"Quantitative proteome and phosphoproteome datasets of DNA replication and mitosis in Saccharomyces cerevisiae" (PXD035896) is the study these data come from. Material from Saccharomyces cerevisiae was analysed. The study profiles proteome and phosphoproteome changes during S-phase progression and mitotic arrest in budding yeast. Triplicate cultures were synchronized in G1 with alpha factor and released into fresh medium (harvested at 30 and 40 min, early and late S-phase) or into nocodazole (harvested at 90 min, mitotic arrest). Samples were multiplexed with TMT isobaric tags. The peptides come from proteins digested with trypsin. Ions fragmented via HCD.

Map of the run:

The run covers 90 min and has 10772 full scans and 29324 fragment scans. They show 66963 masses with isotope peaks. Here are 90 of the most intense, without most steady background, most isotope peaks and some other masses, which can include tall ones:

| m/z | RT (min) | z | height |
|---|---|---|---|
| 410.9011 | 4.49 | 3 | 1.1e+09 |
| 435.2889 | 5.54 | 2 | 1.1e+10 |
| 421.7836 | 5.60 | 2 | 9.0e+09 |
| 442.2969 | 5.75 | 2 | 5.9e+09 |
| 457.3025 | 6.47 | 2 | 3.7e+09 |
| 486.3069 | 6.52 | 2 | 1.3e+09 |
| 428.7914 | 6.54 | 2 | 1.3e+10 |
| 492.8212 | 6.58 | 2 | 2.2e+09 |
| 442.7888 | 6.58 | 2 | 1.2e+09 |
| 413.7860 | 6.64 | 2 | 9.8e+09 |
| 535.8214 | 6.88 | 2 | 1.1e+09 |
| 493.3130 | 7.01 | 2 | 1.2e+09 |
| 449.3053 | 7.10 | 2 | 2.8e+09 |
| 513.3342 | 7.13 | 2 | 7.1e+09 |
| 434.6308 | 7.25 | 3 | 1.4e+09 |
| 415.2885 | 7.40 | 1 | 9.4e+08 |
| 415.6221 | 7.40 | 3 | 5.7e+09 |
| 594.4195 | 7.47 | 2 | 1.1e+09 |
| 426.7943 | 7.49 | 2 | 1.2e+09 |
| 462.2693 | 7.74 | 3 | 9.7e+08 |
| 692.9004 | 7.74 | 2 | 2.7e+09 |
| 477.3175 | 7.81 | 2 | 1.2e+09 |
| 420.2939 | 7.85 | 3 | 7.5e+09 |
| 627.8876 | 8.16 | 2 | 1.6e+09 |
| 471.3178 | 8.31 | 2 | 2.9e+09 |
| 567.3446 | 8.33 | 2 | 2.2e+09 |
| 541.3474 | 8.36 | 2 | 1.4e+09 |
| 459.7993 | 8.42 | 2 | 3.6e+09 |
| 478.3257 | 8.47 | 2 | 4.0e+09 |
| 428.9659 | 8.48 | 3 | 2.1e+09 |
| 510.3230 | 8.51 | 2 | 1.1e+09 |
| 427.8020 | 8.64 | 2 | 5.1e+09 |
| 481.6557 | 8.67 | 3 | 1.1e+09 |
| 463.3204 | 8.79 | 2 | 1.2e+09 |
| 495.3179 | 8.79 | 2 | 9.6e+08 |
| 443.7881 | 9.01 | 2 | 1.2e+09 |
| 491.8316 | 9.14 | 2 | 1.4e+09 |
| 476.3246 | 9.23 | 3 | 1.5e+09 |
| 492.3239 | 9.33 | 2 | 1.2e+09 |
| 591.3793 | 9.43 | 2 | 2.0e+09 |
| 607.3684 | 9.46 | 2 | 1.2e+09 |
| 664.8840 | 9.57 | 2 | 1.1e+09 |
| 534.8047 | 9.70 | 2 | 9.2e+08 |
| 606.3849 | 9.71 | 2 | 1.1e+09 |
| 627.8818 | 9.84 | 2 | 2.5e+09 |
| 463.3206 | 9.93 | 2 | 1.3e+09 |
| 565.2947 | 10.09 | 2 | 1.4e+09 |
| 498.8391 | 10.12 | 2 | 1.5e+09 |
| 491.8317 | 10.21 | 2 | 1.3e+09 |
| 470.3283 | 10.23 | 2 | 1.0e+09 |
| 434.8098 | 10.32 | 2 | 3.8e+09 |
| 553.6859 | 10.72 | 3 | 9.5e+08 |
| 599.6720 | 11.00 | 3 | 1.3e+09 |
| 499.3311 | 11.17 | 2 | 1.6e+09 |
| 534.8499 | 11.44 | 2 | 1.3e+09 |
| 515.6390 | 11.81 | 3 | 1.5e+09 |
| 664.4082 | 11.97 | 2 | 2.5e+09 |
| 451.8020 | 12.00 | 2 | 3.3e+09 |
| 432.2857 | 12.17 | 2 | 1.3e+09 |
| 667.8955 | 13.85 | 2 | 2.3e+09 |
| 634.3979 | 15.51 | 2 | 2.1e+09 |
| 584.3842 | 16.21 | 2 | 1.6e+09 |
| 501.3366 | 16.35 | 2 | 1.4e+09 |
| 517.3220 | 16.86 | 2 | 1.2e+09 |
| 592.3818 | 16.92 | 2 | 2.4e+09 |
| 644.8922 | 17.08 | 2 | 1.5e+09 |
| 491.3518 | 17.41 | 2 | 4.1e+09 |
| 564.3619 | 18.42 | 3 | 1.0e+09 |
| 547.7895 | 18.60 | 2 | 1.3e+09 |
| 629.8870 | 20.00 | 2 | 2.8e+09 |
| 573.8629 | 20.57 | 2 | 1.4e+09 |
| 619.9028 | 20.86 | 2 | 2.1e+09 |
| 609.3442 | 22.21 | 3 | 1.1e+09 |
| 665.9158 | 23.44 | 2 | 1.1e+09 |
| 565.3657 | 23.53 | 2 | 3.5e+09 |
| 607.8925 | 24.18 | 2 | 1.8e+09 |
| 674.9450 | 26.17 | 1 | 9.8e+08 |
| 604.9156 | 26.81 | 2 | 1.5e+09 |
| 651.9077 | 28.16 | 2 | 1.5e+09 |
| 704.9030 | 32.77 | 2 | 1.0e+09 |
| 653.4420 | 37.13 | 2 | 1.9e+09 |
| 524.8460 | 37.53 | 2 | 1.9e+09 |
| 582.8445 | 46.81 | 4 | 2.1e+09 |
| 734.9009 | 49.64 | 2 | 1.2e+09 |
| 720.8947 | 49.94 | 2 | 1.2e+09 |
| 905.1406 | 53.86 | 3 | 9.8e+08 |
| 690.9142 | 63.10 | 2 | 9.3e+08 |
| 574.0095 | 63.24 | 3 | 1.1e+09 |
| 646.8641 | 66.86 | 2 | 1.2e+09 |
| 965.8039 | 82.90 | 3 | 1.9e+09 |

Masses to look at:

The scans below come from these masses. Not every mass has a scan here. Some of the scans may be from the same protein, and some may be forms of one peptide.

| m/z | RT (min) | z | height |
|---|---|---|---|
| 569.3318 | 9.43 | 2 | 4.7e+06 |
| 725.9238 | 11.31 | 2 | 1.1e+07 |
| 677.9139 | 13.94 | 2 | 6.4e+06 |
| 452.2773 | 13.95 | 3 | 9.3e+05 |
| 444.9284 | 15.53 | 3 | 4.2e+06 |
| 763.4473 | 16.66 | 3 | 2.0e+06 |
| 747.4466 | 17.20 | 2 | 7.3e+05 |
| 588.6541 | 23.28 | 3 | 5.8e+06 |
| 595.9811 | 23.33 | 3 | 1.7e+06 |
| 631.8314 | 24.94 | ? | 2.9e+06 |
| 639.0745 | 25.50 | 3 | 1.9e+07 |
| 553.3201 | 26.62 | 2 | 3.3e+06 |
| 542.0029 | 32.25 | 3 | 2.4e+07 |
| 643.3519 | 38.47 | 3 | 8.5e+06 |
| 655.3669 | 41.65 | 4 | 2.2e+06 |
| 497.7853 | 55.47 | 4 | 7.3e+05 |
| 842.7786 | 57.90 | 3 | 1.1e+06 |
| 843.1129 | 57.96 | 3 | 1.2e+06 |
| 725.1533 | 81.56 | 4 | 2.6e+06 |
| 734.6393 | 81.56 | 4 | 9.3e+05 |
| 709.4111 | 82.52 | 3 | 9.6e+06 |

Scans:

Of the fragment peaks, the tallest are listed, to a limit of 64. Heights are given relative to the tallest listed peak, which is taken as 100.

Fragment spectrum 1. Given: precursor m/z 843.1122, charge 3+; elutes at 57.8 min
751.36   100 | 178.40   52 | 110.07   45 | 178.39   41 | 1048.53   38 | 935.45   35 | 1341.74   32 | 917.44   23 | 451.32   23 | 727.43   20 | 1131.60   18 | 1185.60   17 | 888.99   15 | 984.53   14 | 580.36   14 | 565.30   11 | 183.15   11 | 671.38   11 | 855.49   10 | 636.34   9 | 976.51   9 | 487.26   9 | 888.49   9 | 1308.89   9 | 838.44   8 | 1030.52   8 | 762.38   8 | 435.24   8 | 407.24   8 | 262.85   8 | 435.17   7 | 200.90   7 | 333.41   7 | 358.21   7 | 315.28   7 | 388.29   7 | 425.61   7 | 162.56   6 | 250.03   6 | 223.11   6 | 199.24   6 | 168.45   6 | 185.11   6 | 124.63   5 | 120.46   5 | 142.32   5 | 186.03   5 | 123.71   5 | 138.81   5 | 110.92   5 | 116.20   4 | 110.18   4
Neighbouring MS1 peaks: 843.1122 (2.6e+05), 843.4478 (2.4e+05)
Rank 1: (+304.21)-MEADPSLHPLFEQFEK(+304.21) selected as M+1
Posterior probability: 0.99
Peak labels: 110.07 [immonium H], 358.21 [PLF internal], 435.24 [PSLH internal], 451.32 [y1], 487.26 [PLFE internal], 565.30 [b2], 580.36 [y2], 636.34 [b3], 671.38 [y8++], 727.43 [y3], 751.36 [b4], 762.38 [PLFEQF internal], 855.49 [y4], 888.49 [y12++], 888.99 [y12++ isotope], 917.44 [b6-H2O], 935.45 [b6], 984.53 [y5], 1030.52 [b7-H2O], 1048.53 [b7], 1131.60 [y6], 1185.60 [b8], 1341.74 [y8]

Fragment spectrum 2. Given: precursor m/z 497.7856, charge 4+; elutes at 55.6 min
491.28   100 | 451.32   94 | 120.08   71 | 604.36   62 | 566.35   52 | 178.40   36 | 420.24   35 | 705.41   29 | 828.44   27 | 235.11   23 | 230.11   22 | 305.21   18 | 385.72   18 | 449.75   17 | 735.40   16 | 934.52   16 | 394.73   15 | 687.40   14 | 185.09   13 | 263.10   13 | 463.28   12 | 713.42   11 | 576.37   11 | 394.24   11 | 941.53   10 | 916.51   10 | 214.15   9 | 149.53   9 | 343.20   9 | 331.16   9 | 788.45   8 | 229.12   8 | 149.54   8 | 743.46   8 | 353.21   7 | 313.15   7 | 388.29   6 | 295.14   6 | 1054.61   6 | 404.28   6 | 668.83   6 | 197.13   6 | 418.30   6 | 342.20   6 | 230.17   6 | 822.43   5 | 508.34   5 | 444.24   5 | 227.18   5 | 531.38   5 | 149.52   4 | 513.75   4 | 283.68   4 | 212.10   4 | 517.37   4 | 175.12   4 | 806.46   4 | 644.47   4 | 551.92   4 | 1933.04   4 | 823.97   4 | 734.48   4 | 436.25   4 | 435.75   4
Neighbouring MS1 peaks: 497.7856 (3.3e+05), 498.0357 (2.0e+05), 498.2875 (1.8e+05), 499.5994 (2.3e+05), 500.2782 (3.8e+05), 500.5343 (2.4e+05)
Rank 1: (+304.21)-DAITTQIIDFDK(+304.21)
Posterior probability: 0.99
Peak labels: 120.08 [immonium F], 212.10 [TQ-H2O internal], 227.18 [II internal], 229.12 [ID internal], 230.11 [TQ internal], 235.11 [DF-CO internal], 263.10 [DF internal], 283.68 [y2++], 305.21 [cleaved tag], 313.15 [TTQ-H2O internal], 331.16 [TTQ internal], 342.20 [IID internal], 343.20 [TQI internal], 420.24 [b1], 444.24 [ITTQ internal], 451.32 [y1], 463.28 [a2], 491.28 [b2], 566.35 [y2], 576.37 [a3], 604.36 [b3], 687.40 [b4-H2O], 705.41 [b4], 713.42 [y3], 788.45 [b5-H2O], 806.46 [b5], 828.44 [y4], 916.51 [b6-H2O], 934.52 [b6], 941.53 [y5], 1054.61 [y6]

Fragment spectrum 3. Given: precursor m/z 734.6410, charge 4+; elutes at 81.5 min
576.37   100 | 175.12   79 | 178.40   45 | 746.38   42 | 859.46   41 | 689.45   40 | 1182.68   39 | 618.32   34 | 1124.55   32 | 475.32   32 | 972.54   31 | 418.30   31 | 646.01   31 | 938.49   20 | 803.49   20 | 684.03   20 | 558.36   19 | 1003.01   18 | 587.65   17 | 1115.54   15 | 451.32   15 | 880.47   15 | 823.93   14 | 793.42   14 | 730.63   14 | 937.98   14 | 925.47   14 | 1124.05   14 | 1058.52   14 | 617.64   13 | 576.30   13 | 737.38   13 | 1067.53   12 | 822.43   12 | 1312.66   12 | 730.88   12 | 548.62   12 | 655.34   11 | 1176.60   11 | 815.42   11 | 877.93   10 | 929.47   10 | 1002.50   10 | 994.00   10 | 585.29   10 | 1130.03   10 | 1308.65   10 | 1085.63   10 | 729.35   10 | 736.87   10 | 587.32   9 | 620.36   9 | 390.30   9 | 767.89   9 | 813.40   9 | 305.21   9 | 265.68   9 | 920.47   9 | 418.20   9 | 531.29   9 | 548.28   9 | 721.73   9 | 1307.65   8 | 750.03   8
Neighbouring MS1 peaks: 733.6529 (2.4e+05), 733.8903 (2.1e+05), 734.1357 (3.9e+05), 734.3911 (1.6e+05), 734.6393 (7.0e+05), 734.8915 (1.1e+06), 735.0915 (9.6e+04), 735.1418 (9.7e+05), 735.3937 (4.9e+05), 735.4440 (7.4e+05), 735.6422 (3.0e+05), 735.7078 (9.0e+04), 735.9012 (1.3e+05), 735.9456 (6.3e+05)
Rank 1: no reliable match

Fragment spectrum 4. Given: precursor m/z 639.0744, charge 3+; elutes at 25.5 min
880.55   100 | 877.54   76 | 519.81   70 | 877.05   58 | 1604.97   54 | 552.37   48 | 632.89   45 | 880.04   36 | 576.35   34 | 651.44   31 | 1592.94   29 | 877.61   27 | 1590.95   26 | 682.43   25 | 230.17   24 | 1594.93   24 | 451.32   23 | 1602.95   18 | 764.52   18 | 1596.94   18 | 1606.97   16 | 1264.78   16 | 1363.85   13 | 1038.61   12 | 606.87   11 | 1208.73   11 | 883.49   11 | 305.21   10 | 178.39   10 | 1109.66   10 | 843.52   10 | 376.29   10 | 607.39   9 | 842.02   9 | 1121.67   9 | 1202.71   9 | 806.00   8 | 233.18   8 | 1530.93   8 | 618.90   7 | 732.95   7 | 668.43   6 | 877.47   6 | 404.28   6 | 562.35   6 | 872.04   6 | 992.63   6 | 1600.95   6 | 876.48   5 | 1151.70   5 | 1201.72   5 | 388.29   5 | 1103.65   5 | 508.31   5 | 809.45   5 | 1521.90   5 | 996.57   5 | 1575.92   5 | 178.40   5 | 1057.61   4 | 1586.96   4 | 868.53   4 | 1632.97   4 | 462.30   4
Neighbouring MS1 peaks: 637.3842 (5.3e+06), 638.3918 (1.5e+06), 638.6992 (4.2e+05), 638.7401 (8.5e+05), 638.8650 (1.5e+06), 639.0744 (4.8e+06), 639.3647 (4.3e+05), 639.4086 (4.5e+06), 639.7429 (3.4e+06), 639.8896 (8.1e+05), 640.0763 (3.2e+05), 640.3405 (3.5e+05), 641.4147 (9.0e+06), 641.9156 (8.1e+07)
Rank 1: (+304.21)-GK(+304.21)EDLLVTK(+304.21)
Posterior probability: 0.99
Peak labels: 305.21 [cleaved tag], 451.32 [y1], 462.30 [b3++], 519.81 [b4++], 552.37 [y2], 576.35 [b5++], 632.89 [b6++], 651.44 [y3], 682.43 [b7++], 732.95 [b8++], 764.52 [y4], 877.61 [y5], 992.63 [y6], 1038.61 [b4], 1121.67 [y7], 1151.70 [b5], 1264.78 [b6], 1363.85 [b7]

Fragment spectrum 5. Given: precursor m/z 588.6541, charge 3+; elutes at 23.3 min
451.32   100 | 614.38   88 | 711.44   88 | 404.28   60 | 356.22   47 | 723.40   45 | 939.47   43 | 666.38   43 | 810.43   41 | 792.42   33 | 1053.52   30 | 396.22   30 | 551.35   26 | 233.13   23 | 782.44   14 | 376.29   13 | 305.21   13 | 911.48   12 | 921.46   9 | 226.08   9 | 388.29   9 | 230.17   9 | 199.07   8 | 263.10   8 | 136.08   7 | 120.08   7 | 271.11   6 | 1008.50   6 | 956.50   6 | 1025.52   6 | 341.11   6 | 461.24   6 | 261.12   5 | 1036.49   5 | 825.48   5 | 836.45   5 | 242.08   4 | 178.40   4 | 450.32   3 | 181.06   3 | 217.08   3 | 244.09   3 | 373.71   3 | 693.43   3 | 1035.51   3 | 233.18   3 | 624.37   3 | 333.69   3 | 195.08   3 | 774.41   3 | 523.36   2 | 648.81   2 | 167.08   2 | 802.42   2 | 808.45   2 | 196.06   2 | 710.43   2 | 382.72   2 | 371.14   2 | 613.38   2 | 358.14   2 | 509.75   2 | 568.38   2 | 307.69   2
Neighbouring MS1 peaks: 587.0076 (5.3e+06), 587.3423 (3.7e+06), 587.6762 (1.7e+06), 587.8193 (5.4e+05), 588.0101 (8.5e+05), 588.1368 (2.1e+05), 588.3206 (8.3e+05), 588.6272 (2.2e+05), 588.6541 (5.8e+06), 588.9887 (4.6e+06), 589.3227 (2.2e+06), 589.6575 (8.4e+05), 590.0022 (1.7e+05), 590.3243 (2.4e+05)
Rank 1: (+304.21)-VFDGSENPYK(+304.21)
Posterior probability: 0.99
Peak labels: 120.08 [immonium F], 136.08 [immonium Y], 199.07 [SE-H2O internal], 217.08 [SE internal], 226.08 [EN-H2O internal], 233.13 [PY-CO internal], 244.09 [EN internal], 261.12 [PY internal], 263.10 [FD internal], 305.21 [cleaved tag], 307.69 [y2++], 356.22 [y3++], 376.29 [a1], 404.28 [b1], 451.32 [y1], 523.36 [a2], 551.35 [b2], 614.38 [y2], 666.38 [b3], 693.43 [y3-H2O], 711.44 [y3], 723.40 [b4], 782.44 [a5], 792.42 [b5-H2O], 808.45 [y4-NH3], 810.43 [b5], 825.48 [y4], 911.48 [a6], 921.46 [b6-H2O], 939.47 [b6], 1025.52 [a7], 1035.51 [b7-H2O], 1036.49 [b7-NH3], 1053.52 [b7]

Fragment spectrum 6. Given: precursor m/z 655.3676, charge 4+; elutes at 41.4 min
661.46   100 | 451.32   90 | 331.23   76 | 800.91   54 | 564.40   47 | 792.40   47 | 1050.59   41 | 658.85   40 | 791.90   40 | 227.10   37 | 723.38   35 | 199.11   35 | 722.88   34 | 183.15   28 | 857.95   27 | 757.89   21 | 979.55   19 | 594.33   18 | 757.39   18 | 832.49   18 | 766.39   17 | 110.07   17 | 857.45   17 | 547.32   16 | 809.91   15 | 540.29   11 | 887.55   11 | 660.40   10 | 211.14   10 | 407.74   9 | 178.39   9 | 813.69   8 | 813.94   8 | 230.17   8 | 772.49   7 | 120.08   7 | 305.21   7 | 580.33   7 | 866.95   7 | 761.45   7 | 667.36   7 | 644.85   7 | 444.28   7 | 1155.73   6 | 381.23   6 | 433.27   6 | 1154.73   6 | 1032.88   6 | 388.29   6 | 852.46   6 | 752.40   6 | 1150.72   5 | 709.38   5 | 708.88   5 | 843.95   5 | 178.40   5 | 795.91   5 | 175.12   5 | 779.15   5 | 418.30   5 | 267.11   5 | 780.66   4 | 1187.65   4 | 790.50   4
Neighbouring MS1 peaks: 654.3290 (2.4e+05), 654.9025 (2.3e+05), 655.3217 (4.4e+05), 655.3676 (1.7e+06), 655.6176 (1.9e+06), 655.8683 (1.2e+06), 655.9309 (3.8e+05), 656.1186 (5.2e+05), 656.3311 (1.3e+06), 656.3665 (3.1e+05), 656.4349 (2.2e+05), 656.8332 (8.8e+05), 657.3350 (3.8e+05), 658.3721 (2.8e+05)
Rank 1: (+304.21)-QNITAFAHEQSSIPEPLK(+304.21)
Posterior probability: 0.99
Peak labels: 110.07 [immonium H], 120.08 [immonium F], 183.15 [IP-CO internal], 199.11 [PE-CO internal], 211.14 [IP internal], 227.10 [PE internal], 267.11 [HE internal], 305.21 [cleaved tag], 331.23 [y3++], 433.27 [b1], 444.28 [y5++], 451.32 [y1], 547.32 [b2], 564.40 [y2], 594.33 [b8++], 658.85 [b9++], 660.40 [b3], 661.46 [y3], 722.88 [b10++], 723.38 [b10++ isotope], 757.39 [b11-H2O++], 757.89 [b11-H2O++ isotope], 761.45 [b4], 766.39 [b11++], 772.49 [y4-H2O], 790.50 [y4], 800.91 [b12-H2O++], 809.91 [b12++], 832.49 [b5], 857.45 [b13-H2O++], 857.95 [b13-H2O++ isotope], 887.55 [y5], 979.55 [b6], 1050.59 [b7], 1187.65 [b8]

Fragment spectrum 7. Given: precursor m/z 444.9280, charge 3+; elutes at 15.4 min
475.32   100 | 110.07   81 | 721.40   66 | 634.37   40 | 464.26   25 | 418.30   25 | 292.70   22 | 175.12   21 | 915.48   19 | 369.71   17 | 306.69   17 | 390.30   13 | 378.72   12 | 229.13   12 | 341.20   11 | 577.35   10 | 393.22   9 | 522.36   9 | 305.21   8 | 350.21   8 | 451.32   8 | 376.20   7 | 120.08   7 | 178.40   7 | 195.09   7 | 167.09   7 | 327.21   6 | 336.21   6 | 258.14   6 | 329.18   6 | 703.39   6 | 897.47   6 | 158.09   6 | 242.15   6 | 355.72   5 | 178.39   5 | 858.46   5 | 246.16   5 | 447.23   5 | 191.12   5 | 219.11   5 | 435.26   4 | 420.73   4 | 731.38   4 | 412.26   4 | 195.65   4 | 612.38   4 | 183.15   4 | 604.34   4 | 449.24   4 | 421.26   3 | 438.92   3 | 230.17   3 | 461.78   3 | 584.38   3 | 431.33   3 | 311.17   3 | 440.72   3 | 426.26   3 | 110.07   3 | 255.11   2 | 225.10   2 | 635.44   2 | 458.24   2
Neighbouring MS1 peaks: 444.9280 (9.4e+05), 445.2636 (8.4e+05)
Rank 1: (+304.21)-IGHSGLAFAR
Posterior probability: 0.99
Peak labels: 110.07 [immonium H], 120.08 [immonium F], 158.09 [y1-NH3], 167.09 [GH-CO internal], 175.12 [y1], 191.12 [AF-CO internal], 195.09 [GH internal], 219.11 [AF internal], 225.10 [HS internal], 229.13 [y2-NH3], 242.15 [GLA internal], 246.16 [y2], 258.14 [SGL internal], 305.21 [cleaved tag], 306.69 [b3++], 329.18 [SGLA internal], 341.20 [b4-H2O++], 350.21 [b4++], 369.71 [b5-H2O++], 376.20 [y3-NH3], 378.72 [b5++], 390.30 [a1], 393.22 [y3], 418.30 [b1], 420.73 [y8-H2O++], 426.26 [b6-H2O++], 435.26 [b6++], 438.92 [parent-H2O+++], 447.23 [y4-NH3], 449.24 [y9-H2O++], 458.24 [y9++], 461.78 [b7-H2O++], 464.26 [y4], 475.32 [b2], 577.35 [y5], 584.38 [a3], 612.38 [b3], 634.37 [y6], 703.39 [y7-H2O], 721.40 [y7], 858.46 [y8], 897.47 [y9-H2O], 915.48 [y9]

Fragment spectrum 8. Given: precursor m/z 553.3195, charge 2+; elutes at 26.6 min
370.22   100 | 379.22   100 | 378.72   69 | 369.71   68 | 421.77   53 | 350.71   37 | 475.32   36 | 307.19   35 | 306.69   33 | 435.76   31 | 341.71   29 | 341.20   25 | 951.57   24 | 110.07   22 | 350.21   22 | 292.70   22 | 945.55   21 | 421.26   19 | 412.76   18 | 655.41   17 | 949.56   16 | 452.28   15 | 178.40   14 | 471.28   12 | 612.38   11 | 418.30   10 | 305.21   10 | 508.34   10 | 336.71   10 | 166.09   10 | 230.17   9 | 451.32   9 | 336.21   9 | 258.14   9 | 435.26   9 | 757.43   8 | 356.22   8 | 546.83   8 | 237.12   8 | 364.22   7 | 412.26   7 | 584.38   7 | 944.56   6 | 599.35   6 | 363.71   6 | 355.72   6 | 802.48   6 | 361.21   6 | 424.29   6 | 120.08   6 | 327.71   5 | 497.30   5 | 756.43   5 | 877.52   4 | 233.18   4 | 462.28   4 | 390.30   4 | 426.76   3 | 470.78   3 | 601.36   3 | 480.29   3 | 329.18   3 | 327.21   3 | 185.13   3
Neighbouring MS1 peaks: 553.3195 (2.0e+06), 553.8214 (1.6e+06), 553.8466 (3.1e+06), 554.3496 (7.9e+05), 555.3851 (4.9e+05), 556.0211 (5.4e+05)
Against scan 7, the neutral mass is about 227.14 Da lighter. The peaks in common include that scan's b1, b2, b3, b5++ and b6++. Shifted by that mass: that scan's y3 to 166.09 (y1 here), y4 to 237.12 (y2 here), y5 to 350.21 (y3 here).
Rank 1: (+304.21)-IGHSGLAF
Posterior probability: 0.98
Peak labels: 110.07 [immonium H], 120.08 [immonium F], 166.09 [y1], 237.12 [y2], 258.14 [SGL internal], 305.21 [cleaved tag], 329.18 [SGLA internal], 341.20 [b4-H2O++], 350.21 [y3], 369.71 [b5-H2O++], 378.72 [b5++], 390.30 [a1], 418.30 [b1], 435.26 [b6++], 470.78 [b7++], 475.32 [b2], 584.38 [a3], 612.38 [b3], 756.43 [b5]

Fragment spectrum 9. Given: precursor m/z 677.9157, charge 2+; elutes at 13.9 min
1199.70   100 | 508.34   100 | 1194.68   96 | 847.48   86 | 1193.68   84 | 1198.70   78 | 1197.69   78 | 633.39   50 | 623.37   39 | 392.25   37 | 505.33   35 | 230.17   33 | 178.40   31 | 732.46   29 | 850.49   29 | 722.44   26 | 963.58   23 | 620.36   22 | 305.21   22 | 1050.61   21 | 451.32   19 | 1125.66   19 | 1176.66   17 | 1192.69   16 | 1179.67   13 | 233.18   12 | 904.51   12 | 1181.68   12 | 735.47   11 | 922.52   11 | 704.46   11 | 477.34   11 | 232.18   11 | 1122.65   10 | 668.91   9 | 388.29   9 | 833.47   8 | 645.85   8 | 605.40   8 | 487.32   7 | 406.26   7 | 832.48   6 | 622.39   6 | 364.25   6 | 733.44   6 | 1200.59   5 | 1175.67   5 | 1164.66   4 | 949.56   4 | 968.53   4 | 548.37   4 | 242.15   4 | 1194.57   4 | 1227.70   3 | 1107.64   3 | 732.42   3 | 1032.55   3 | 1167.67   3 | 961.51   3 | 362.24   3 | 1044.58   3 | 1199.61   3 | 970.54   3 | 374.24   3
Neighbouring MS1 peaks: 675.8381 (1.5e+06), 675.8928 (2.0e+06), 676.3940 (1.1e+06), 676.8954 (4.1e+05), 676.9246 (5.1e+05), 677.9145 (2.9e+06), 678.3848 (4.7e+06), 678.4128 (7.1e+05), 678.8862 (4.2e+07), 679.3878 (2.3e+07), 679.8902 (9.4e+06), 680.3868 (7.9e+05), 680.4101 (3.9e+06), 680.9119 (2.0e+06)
Rank 1: (+304.21)-TVDINGK(+304.21)
Posterior probability: 0.99
Peak labels: 305.21 [cleaved tag], 406.26 [b1], 451.32 [y1], 477.34 [a2], 487.32 [b2-H2O], 505.33 [b2], 508.34 [y2], 620.36 [b3], 622.39 [y3], 668.91 [parent-H2O++], 733.44 [b4], 735.47 [y4], 832.48 [y5-H2O], 833.47 [y5-NH3], 847.48 [b5], 850.49 [y5], 904.51 [b6], 949.56 [y6]

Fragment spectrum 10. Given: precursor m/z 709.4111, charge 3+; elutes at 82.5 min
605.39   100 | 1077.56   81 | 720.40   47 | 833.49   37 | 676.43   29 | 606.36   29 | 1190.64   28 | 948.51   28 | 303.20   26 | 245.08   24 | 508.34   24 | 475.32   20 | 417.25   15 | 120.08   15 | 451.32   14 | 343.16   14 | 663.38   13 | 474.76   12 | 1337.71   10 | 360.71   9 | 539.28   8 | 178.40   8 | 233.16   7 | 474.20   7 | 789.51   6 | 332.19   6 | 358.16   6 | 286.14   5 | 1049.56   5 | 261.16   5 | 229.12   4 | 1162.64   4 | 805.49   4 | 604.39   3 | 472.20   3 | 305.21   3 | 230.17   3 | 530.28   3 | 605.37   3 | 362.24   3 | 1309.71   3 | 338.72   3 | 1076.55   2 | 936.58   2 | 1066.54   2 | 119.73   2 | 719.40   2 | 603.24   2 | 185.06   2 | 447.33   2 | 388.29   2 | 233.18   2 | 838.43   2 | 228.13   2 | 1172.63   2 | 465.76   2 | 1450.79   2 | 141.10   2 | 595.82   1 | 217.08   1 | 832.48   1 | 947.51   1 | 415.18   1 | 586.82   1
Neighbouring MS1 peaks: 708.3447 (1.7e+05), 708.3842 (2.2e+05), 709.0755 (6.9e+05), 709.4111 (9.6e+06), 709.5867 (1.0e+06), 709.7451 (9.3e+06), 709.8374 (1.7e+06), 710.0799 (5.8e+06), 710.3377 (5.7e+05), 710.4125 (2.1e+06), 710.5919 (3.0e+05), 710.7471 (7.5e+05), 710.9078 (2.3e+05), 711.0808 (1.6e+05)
Rank 1: (+304.21)-GIMGGLDELFIAPGK(+304.21)
Posterior probability: 0.99
Peak labels: 120.08 [immonium F], 217.08 [DE-CO internal], 228.13 [GGL internal], 229.12 [LD internal], 233.16 [LF-CO internal], 245.08 [DE internal], 261.16 [LF internal], 286.14 [GLD internal], 303.20 [y3++], 305.21 [cleaved tag], 332.19 [FIA internal], 338.72 [y4++], 343.16 [GGLD internal], 358.16 [LDE internal], 362.24 [b1], 415.18 [GLDE internal], 447.33 [a2], 451.32 [y1], 475.32 [b2], 508.34 [y2], 605.39 [y3], 606.36 [b3], 663.38 [b4], 676.43 [y4], 720.40 [b5], 789.51 [y5], 805.49 [a6], 833.49 [b6], 936.58 [y6], 948.51 [b7], 1049.56 [a8], 1077.56 [b8], 1162.64 [a9], 1172.63 [b9-H2O], 1190.64 [b9], 1309.71 [a10], 1337.71 [b10], 1450.79 [b11]

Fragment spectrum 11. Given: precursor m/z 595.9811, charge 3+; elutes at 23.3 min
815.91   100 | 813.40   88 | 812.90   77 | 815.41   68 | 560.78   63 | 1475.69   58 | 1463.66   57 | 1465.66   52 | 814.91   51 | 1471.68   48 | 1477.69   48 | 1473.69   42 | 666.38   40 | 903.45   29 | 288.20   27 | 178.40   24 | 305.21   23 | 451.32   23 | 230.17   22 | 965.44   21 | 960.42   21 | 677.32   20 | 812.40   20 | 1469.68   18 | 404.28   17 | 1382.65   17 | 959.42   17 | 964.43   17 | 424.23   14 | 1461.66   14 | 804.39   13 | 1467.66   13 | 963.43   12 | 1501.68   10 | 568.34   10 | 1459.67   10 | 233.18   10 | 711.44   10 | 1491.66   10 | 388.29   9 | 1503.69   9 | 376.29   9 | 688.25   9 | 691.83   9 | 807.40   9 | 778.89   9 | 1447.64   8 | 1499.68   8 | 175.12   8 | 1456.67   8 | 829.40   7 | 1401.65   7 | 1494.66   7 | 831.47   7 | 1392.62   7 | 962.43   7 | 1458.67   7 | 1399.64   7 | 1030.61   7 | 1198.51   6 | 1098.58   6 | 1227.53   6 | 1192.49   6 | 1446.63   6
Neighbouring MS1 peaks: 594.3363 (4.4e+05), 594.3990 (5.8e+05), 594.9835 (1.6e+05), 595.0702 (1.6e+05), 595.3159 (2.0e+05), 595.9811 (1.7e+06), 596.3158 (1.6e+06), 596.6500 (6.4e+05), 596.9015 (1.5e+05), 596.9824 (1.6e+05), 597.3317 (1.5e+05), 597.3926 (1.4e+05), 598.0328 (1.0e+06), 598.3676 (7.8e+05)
Rank 1: no peptide assigned

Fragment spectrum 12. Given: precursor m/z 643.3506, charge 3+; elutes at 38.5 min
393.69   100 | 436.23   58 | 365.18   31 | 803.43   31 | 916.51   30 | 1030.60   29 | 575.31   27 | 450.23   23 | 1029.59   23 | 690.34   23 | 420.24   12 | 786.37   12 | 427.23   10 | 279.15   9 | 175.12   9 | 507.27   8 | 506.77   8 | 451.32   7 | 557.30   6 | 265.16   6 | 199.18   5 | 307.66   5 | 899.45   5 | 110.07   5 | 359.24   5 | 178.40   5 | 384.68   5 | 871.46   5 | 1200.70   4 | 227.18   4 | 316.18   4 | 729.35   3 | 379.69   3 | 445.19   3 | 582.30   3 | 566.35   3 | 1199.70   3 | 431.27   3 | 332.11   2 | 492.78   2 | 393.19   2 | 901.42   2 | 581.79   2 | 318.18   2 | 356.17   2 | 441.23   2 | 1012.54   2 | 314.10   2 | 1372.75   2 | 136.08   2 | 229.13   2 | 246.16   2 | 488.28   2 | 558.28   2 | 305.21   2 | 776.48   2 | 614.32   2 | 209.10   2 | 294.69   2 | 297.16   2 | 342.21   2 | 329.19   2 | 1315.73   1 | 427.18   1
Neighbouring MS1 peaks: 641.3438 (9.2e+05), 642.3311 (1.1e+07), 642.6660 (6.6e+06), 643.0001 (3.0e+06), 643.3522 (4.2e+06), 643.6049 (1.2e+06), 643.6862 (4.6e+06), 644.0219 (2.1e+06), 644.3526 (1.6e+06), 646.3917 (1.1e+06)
Rank 1: (+304.21)-DHGDGILLIDSEIAR
Posterior probability: 0.99
Peak labels: 110.07 [immonium H], 175.12 [y1], 199.18 [IL-CO internal], 227.18 [IL internal], 229.13 [y2-NH3], 246.16 [y2], 279.15 [b2++], 305.21 [cleaved tag], 307.66 [b3++], 314.10 [DSE-H2O internal], 332.11 [DSE internal], 342.21 [y3-NH3], 356.17 [b4-H2O++], 359.24 [y3], 365.18 [b4++], 384.68 [b5-H2O++], 393.69 [b5++], 420.24 [b1], 441.23 [b6-H2O++], 445.19 [IDSE internal], 450.23 [b6++], 488.28 [y4], 506.77 [b7++], 507.27 [b7++ isotope], 557.30 [b2], 575.31 [y5], 614.32 [b3], 690.34 [y6], 729.35 [b4], 786.37 [b5], 803.43 [y7], 871.46 [a6], 899.45 [b6], 916.51 [y8], 1012.54 [b7], 1029.59 [y9], 1030.60 [y9 isotope], 1199.70 [y11]

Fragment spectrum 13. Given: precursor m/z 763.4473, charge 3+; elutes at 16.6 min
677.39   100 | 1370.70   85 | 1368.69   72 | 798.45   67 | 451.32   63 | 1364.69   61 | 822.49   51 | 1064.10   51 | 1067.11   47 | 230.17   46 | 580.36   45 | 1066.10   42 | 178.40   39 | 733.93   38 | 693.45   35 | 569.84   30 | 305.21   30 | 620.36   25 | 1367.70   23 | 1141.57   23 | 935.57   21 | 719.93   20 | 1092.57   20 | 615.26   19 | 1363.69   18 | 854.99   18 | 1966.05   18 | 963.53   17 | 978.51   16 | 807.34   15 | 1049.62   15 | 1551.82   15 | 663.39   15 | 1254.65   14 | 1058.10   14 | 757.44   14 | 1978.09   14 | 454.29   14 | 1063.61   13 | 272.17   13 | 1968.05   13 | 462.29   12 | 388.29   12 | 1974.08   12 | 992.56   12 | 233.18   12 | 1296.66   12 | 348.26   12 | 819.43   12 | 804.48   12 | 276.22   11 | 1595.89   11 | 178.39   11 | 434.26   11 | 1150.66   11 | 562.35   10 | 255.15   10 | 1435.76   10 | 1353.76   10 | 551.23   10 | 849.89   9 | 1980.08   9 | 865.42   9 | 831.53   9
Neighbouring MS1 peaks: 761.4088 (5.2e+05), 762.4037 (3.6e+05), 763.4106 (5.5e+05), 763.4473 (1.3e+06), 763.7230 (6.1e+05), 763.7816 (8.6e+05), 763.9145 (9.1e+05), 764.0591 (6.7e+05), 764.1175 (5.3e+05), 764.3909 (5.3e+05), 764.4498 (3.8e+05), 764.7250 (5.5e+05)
Rank 1: (+304.21)-K(+304.21)GESQTNIEIEK(+304.21)
Posterior probability: 0.99
Peak labels: 305.21 [cleaved tag], 451.32 [y1], 462.29 [b3++], 562.35 [y2-H2O], 569.84 [b5++], 580.36 [y2], 620.36 [b6++], 677.39 [b7++], 693.45 [y3], 733.93 [b8++], 757.44 [parent-H2O+++], 798.45 [b9++], 804.48 [y4-H2O], 822.49 [y4], 854.99 [b10++], 935.57 [y5], 1049.62 [y6], 1150.66 [y7], 1353.76 [b7], 1551.82 [y11], 1595.89 [b9]
Likely interfering peptide: (+304.21)-EESQSIYIPR (2+), giving 272.17 [y2], 865.42 [b5], 963.53 [y8], 978.51 [b6], 1092.57 [y9], 1141.57 [b7], 1254.65 [b8]

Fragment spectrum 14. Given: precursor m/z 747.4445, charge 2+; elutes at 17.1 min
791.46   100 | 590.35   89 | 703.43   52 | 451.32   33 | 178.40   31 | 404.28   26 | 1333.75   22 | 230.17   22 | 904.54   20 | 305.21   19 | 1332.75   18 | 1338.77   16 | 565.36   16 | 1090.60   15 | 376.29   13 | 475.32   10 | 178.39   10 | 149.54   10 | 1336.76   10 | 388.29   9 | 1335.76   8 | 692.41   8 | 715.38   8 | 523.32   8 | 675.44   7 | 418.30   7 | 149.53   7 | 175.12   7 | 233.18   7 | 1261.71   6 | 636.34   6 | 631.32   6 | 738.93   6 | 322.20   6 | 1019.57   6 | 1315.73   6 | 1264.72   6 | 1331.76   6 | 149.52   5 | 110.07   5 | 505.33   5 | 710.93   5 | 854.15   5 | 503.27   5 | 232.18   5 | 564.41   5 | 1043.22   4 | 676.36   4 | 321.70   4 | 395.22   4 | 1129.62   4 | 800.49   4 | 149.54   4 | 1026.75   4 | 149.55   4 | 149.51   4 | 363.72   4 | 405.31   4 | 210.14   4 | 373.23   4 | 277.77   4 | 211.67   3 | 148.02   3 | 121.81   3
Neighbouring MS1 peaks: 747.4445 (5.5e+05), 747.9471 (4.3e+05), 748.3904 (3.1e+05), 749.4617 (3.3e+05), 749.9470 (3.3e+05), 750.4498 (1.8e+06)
Rank 1: (+304.21)-VADIPENK(+304.21)
Posterior probability: 0.99
Peak labels: 305.21 [cleaved tag], 376.29 [a1], 404.28 [b1], 451.32 [y1], 475.32 [b2], 565.36 [y2], 590.35 [b3], 675.44 [a4], 703.43 [b4], 738.93 [parent-NH3++], 791.46 [y4], 800.49 [b5], 904.54 [y5], 1019.57 [y6], 1090.60 [y7]

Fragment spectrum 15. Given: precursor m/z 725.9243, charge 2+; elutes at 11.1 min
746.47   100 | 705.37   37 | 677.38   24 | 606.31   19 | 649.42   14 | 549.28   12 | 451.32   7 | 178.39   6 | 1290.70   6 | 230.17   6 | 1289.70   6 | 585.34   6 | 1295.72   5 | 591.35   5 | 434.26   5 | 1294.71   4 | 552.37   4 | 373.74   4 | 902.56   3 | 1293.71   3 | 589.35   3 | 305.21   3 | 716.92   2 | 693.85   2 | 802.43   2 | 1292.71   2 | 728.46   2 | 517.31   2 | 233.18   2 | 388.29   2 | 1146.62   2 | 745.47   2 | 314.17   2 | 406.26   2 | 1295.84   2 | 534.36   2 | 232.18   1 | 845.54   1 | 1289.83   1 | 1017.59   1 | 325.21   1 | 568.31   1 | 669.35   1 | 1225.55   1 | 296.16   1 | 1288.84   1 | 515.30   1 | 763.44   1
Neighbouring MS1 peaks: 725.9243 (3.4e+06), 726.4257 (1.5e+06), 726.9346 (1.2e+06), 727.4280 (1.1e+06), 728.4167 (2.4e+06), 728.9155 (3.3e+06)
Rank 1: (+304.21)-EDGVPPTK(+304.21)
Posterior probability: 0.99
Peak labels: 296.16 [PPT internal], 305.21 [cleaved tag], 373.74 [y4++], 406.26 [a1], 434.26 [b1], 451.32 [y1], 534.36 [y2-H2O], 549.28 [b2], 552.37 [y2], 606.31 [b3], 649.42 [y3], 677.38 [a4], 705.37 [b4], 716.92 [parent-H2O++], 728.46 [y4-H2O], 746.47 [y4], 802.43 [b5], 845.54 [y5], 902.56 [y6], 1017.59 [y7]

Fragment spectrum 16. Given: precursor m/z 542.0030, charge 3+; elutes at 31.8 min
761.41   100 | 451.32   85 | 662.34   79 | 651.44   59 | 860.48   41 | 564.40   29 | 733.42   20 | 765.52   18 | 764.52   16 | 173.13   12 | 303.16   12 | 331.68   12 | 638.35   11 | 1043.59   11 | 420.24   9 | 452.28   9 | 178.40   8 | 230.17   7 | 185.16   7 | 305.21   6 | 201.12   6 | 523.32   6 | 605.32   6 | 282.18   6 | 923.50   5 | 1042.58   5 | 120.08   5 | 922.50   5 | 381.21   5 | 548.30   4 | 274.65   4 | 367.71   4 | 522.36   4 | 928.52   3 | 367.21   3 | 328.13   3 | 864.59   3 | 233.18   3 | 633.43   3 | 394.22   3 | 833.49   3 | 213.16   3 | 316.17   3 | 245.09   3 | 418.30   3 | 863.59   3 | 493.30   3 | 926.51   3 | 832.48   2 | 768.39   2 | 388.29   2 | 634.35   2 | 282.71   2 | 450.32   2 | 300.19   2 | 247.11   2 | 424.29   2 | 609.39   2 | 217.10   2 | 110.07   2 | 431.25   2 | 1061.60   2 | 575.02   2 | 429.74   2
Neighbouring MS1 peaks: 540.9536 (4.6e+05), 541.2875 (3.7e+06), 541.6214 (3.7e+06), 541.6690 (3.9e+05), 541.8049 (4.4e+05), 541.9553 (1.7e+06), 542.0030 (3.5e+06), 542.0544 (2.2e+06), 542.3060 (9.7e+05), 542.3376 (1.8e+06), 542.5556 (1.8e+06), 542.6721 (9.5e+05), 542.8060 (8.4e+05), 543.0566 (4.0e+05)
Rank 1: (+304.21)-DQGGVVISIK(+304.21)
Posterior probability: 0.99
Peak labels: 173.13 [IS-CO internal], 185.16 [VI-CO internal], 201.12 [IS internal], 213.16 [VI internal], 282.18 [VIS-H2O internal], 282.71 [y2++], 300.19 [VIS internal], 305.21 [cleaved tag], 420.24 [b1], 451.32 [y1], 548.30 [b2], 564.40 [y2], 605.32 [b3], 633.43 [y3-H2O], 634.35 [a4], 651.44 [y3], 662.34 [b4], 733.42 [a5], 761.41 [b5], 764.52 [y4], 832.48 [a6], 860.48 [b6], 863.59 [y5], 1042.58 [b8-H2O]

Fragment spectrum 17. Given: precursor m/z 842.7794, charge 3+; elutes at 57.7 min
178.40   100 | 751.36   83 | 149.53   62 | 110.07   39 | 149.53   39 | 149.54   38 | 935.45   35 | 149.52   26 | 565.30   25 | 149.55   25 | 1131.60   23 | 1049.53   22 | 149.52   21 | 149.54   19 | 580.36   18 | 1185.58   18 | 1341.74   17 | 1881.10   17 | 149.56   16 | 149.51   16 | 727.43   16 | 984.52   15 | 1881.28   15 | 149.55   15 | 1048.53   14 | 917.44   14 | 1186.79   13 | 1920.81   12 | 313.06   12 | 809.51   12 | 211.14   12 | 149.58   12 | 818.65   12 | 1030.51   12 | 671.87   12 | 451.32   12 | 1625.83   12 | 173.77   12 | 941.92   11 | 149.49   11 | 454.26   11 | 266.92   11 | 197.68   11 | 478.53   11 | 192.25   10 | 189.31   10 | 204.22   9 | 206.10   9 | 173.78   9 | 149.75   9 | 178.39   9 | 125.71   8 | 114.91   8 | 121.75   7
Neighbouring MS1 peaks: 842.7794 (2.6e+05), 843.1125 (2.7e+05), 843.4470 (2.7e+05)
Rank 1: (+304.21)-MEADPSLHPLFEQFEK(+304.21)
Posterior probability: 0.99
Peak labels: 110.07 [immonium H], 451.32 [y1], 565.30 [b2], 580.36 [y2], 727.43 [y3], 751.36 [b4], 917.44 [b6-H2O], 935.45 [b6], 1030.51 [b7-H2O], 1048.53 [b7], 1131.60 [y6], 1185.58 [b8], 1341.74 [y8]

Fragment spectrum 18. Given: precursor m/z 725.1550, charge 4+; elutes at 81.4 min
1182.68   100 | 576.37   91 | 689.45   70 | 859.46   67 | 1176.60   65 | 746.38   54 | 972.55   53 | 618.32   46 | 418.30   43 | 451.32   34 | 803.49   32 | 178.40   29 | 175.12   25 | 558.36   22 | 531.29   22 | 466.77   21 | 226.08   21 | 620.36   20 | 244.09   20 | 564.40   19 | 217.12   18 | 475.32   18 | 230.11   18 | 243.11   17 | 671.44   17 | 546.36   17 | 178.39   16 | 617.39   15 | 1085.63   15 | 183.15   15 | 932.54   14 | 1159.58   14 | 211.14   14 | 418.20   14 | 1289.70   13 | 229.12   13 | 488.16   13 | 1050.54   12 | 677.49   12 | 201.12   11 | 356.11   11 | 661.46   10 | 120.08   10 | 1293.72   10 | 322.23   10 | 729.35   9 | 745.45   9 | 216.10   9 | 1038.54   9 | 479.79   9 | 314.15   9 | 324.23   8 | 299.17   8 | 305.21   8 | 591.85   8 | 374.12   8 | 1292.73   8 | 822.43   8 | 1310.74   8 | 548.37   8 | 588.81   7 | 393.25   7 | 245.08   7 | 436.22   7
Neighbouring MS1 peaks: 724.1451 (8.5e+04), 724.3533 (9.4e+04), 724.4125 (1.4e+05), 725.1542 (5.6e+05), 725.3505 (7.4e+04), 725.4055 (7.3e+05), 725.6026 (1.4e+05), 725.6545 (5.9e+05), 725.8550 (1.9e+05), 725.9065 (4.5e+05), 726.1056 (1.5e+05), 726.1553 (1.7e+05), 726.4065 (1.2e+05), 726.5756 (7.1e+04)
Rank 1: (+304.21)-IGTINEEDILANQPLLLQSIQDR
Posterior probability: 0.99
Peak labels: 175.12 [y1], 183.15 [PL-CO internal], 201.12 [SI internal], 211.14 [PL internal], 216.10 [QS internal], 226.08 [NE-H2O internal], 229.12 [DI internal], 243.11 [NQ internal], 244.09 [NE internal], 245.08 [ED internal], 299.17 [LAN internal], 305.21 [cleaved tag], 314.15 [ANQ internal], 324.23 [PLL internal], 356.11 [EED-H2O internal], 374.12 [EED internal], 418.20 [y3], 418.30 [b1], 475.32 [b2], 488.16 [NEED internal], 531.29 [y4], 548.37 [a3], 558.36 [b3-H2O], 576.37 [b3], 591.85 [y10++], 618.32 [y5], 661.46 [a4], 671.44 [b4-H2O], 689.45 [b4], 729.35 [y6-NH3], 746.38 [y6], 803.49 [b5], 859.46 [y7], 932.54 [b6], 972.55 [y8], 1085.63 [y9], 1159.58 [b8-NH3], 1176.60 [b8], 1182.68 [y10], 1289.70 [b9], 1292.73 [y11-H2O], 1293.72 [y11-NH3], 1310.74 [y11]

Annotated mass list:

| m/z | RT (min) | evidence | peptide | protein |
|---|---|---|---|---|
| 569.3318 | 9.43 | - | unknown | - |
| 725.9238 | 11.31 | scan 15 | (+304.21)-EDGVPPTK(+304.21) | NOP1 |
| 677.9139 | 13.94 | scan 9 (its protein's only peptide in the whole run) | (+304.21)-TVDINGK(+304.21) | SEC4 (or a close relative) (rests on one peptide) |
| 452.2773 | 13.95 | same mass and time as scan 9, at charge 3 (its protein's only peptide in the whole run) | (+304.21)-TVDINGK(+304.21) | SEC4 (or a close relative) (rests on one peptide) |
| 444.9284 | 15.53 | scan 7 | (+304.21)-IGHSGLAFAR | MRPL23 |
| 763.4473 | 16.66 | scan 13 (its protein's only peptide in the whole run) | (+304.21)-K(+304.21)GESQTNIEIEK(+304.21) | CCT3 (rests on one peptide) |
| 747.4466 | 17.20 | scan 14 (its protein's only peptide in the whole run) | (+304.21)-VADIPENK(+304.21) | YMR315W (rests on one peptide) |
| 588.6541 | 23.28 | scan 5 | (+304.21)-VFDGSENPYK(+304.21) | MRPL23 |
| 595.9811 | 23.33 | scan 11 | unknown | - |
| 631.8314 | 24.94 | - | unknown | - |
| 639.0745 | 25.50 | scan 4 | (+304.21)-GK(+304.21)EDLLVTK(+304.21) | NOP1 |
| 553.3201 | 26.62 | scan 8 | (+304.21)-IGHSGLAF | MRPL23 |
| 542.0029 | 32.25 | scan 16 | (+304.21)-DQGGVVISIK(+304.21) | NOP1 |
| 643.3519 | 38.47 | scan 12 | (+304.21)-DHGDGILLIDSEIAR | RPN9 |
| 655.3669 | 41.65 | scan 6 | (+304.21)-QNITAFAHEQSSIPEPLK(+304.21) | MRPL23 |
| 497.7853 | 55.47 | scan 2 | (+304.21)-DAITTQIIDFDK(+304.21) | ATG27 |
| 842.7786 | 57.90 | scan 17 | (+304.21)-MEADPSLHPLFEQFEK(+304.21) | RPN9 |
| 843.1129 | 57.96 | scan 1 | (+304.21)-MEADPSLHPLFEQFEK(+304.21) selected as M+1 | RPN9 |
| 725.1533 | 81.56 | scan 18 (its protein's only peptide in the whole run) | (+304.21)-IGTINEEDILANQPLLLQSIQDR | NAP1 (rests on one peptide) |
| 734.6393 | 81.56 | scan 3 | unknown | - |
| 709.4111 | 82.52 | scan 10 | (+304.21)-GIMGGLDELFIAPGK(+304.21) | NOP1 |

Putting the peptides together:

- Scans 1, 12 and 17: 2 peptides of 26S proteasome regulatory subunit RPN9 (RPN9, Q04062). These scans cover residues 16-31 and 121-135 of its 393 residues.
- Scans 4, 10, 15 and 16: 4 peptides of rRNA 2'-O-methyltransferase fibrillarin (NOP1, P15646). These scans cover residues 101-109, 131-138, 154-168 and 263-272 of its 327 residues.
- Scans 5, 6, 7 and 8: 4 peptides of Large ribosomal subunit protein uL13m (MRPL23, Q12487). These scans cover residues 5-14 and 128-155 of its 163 residues.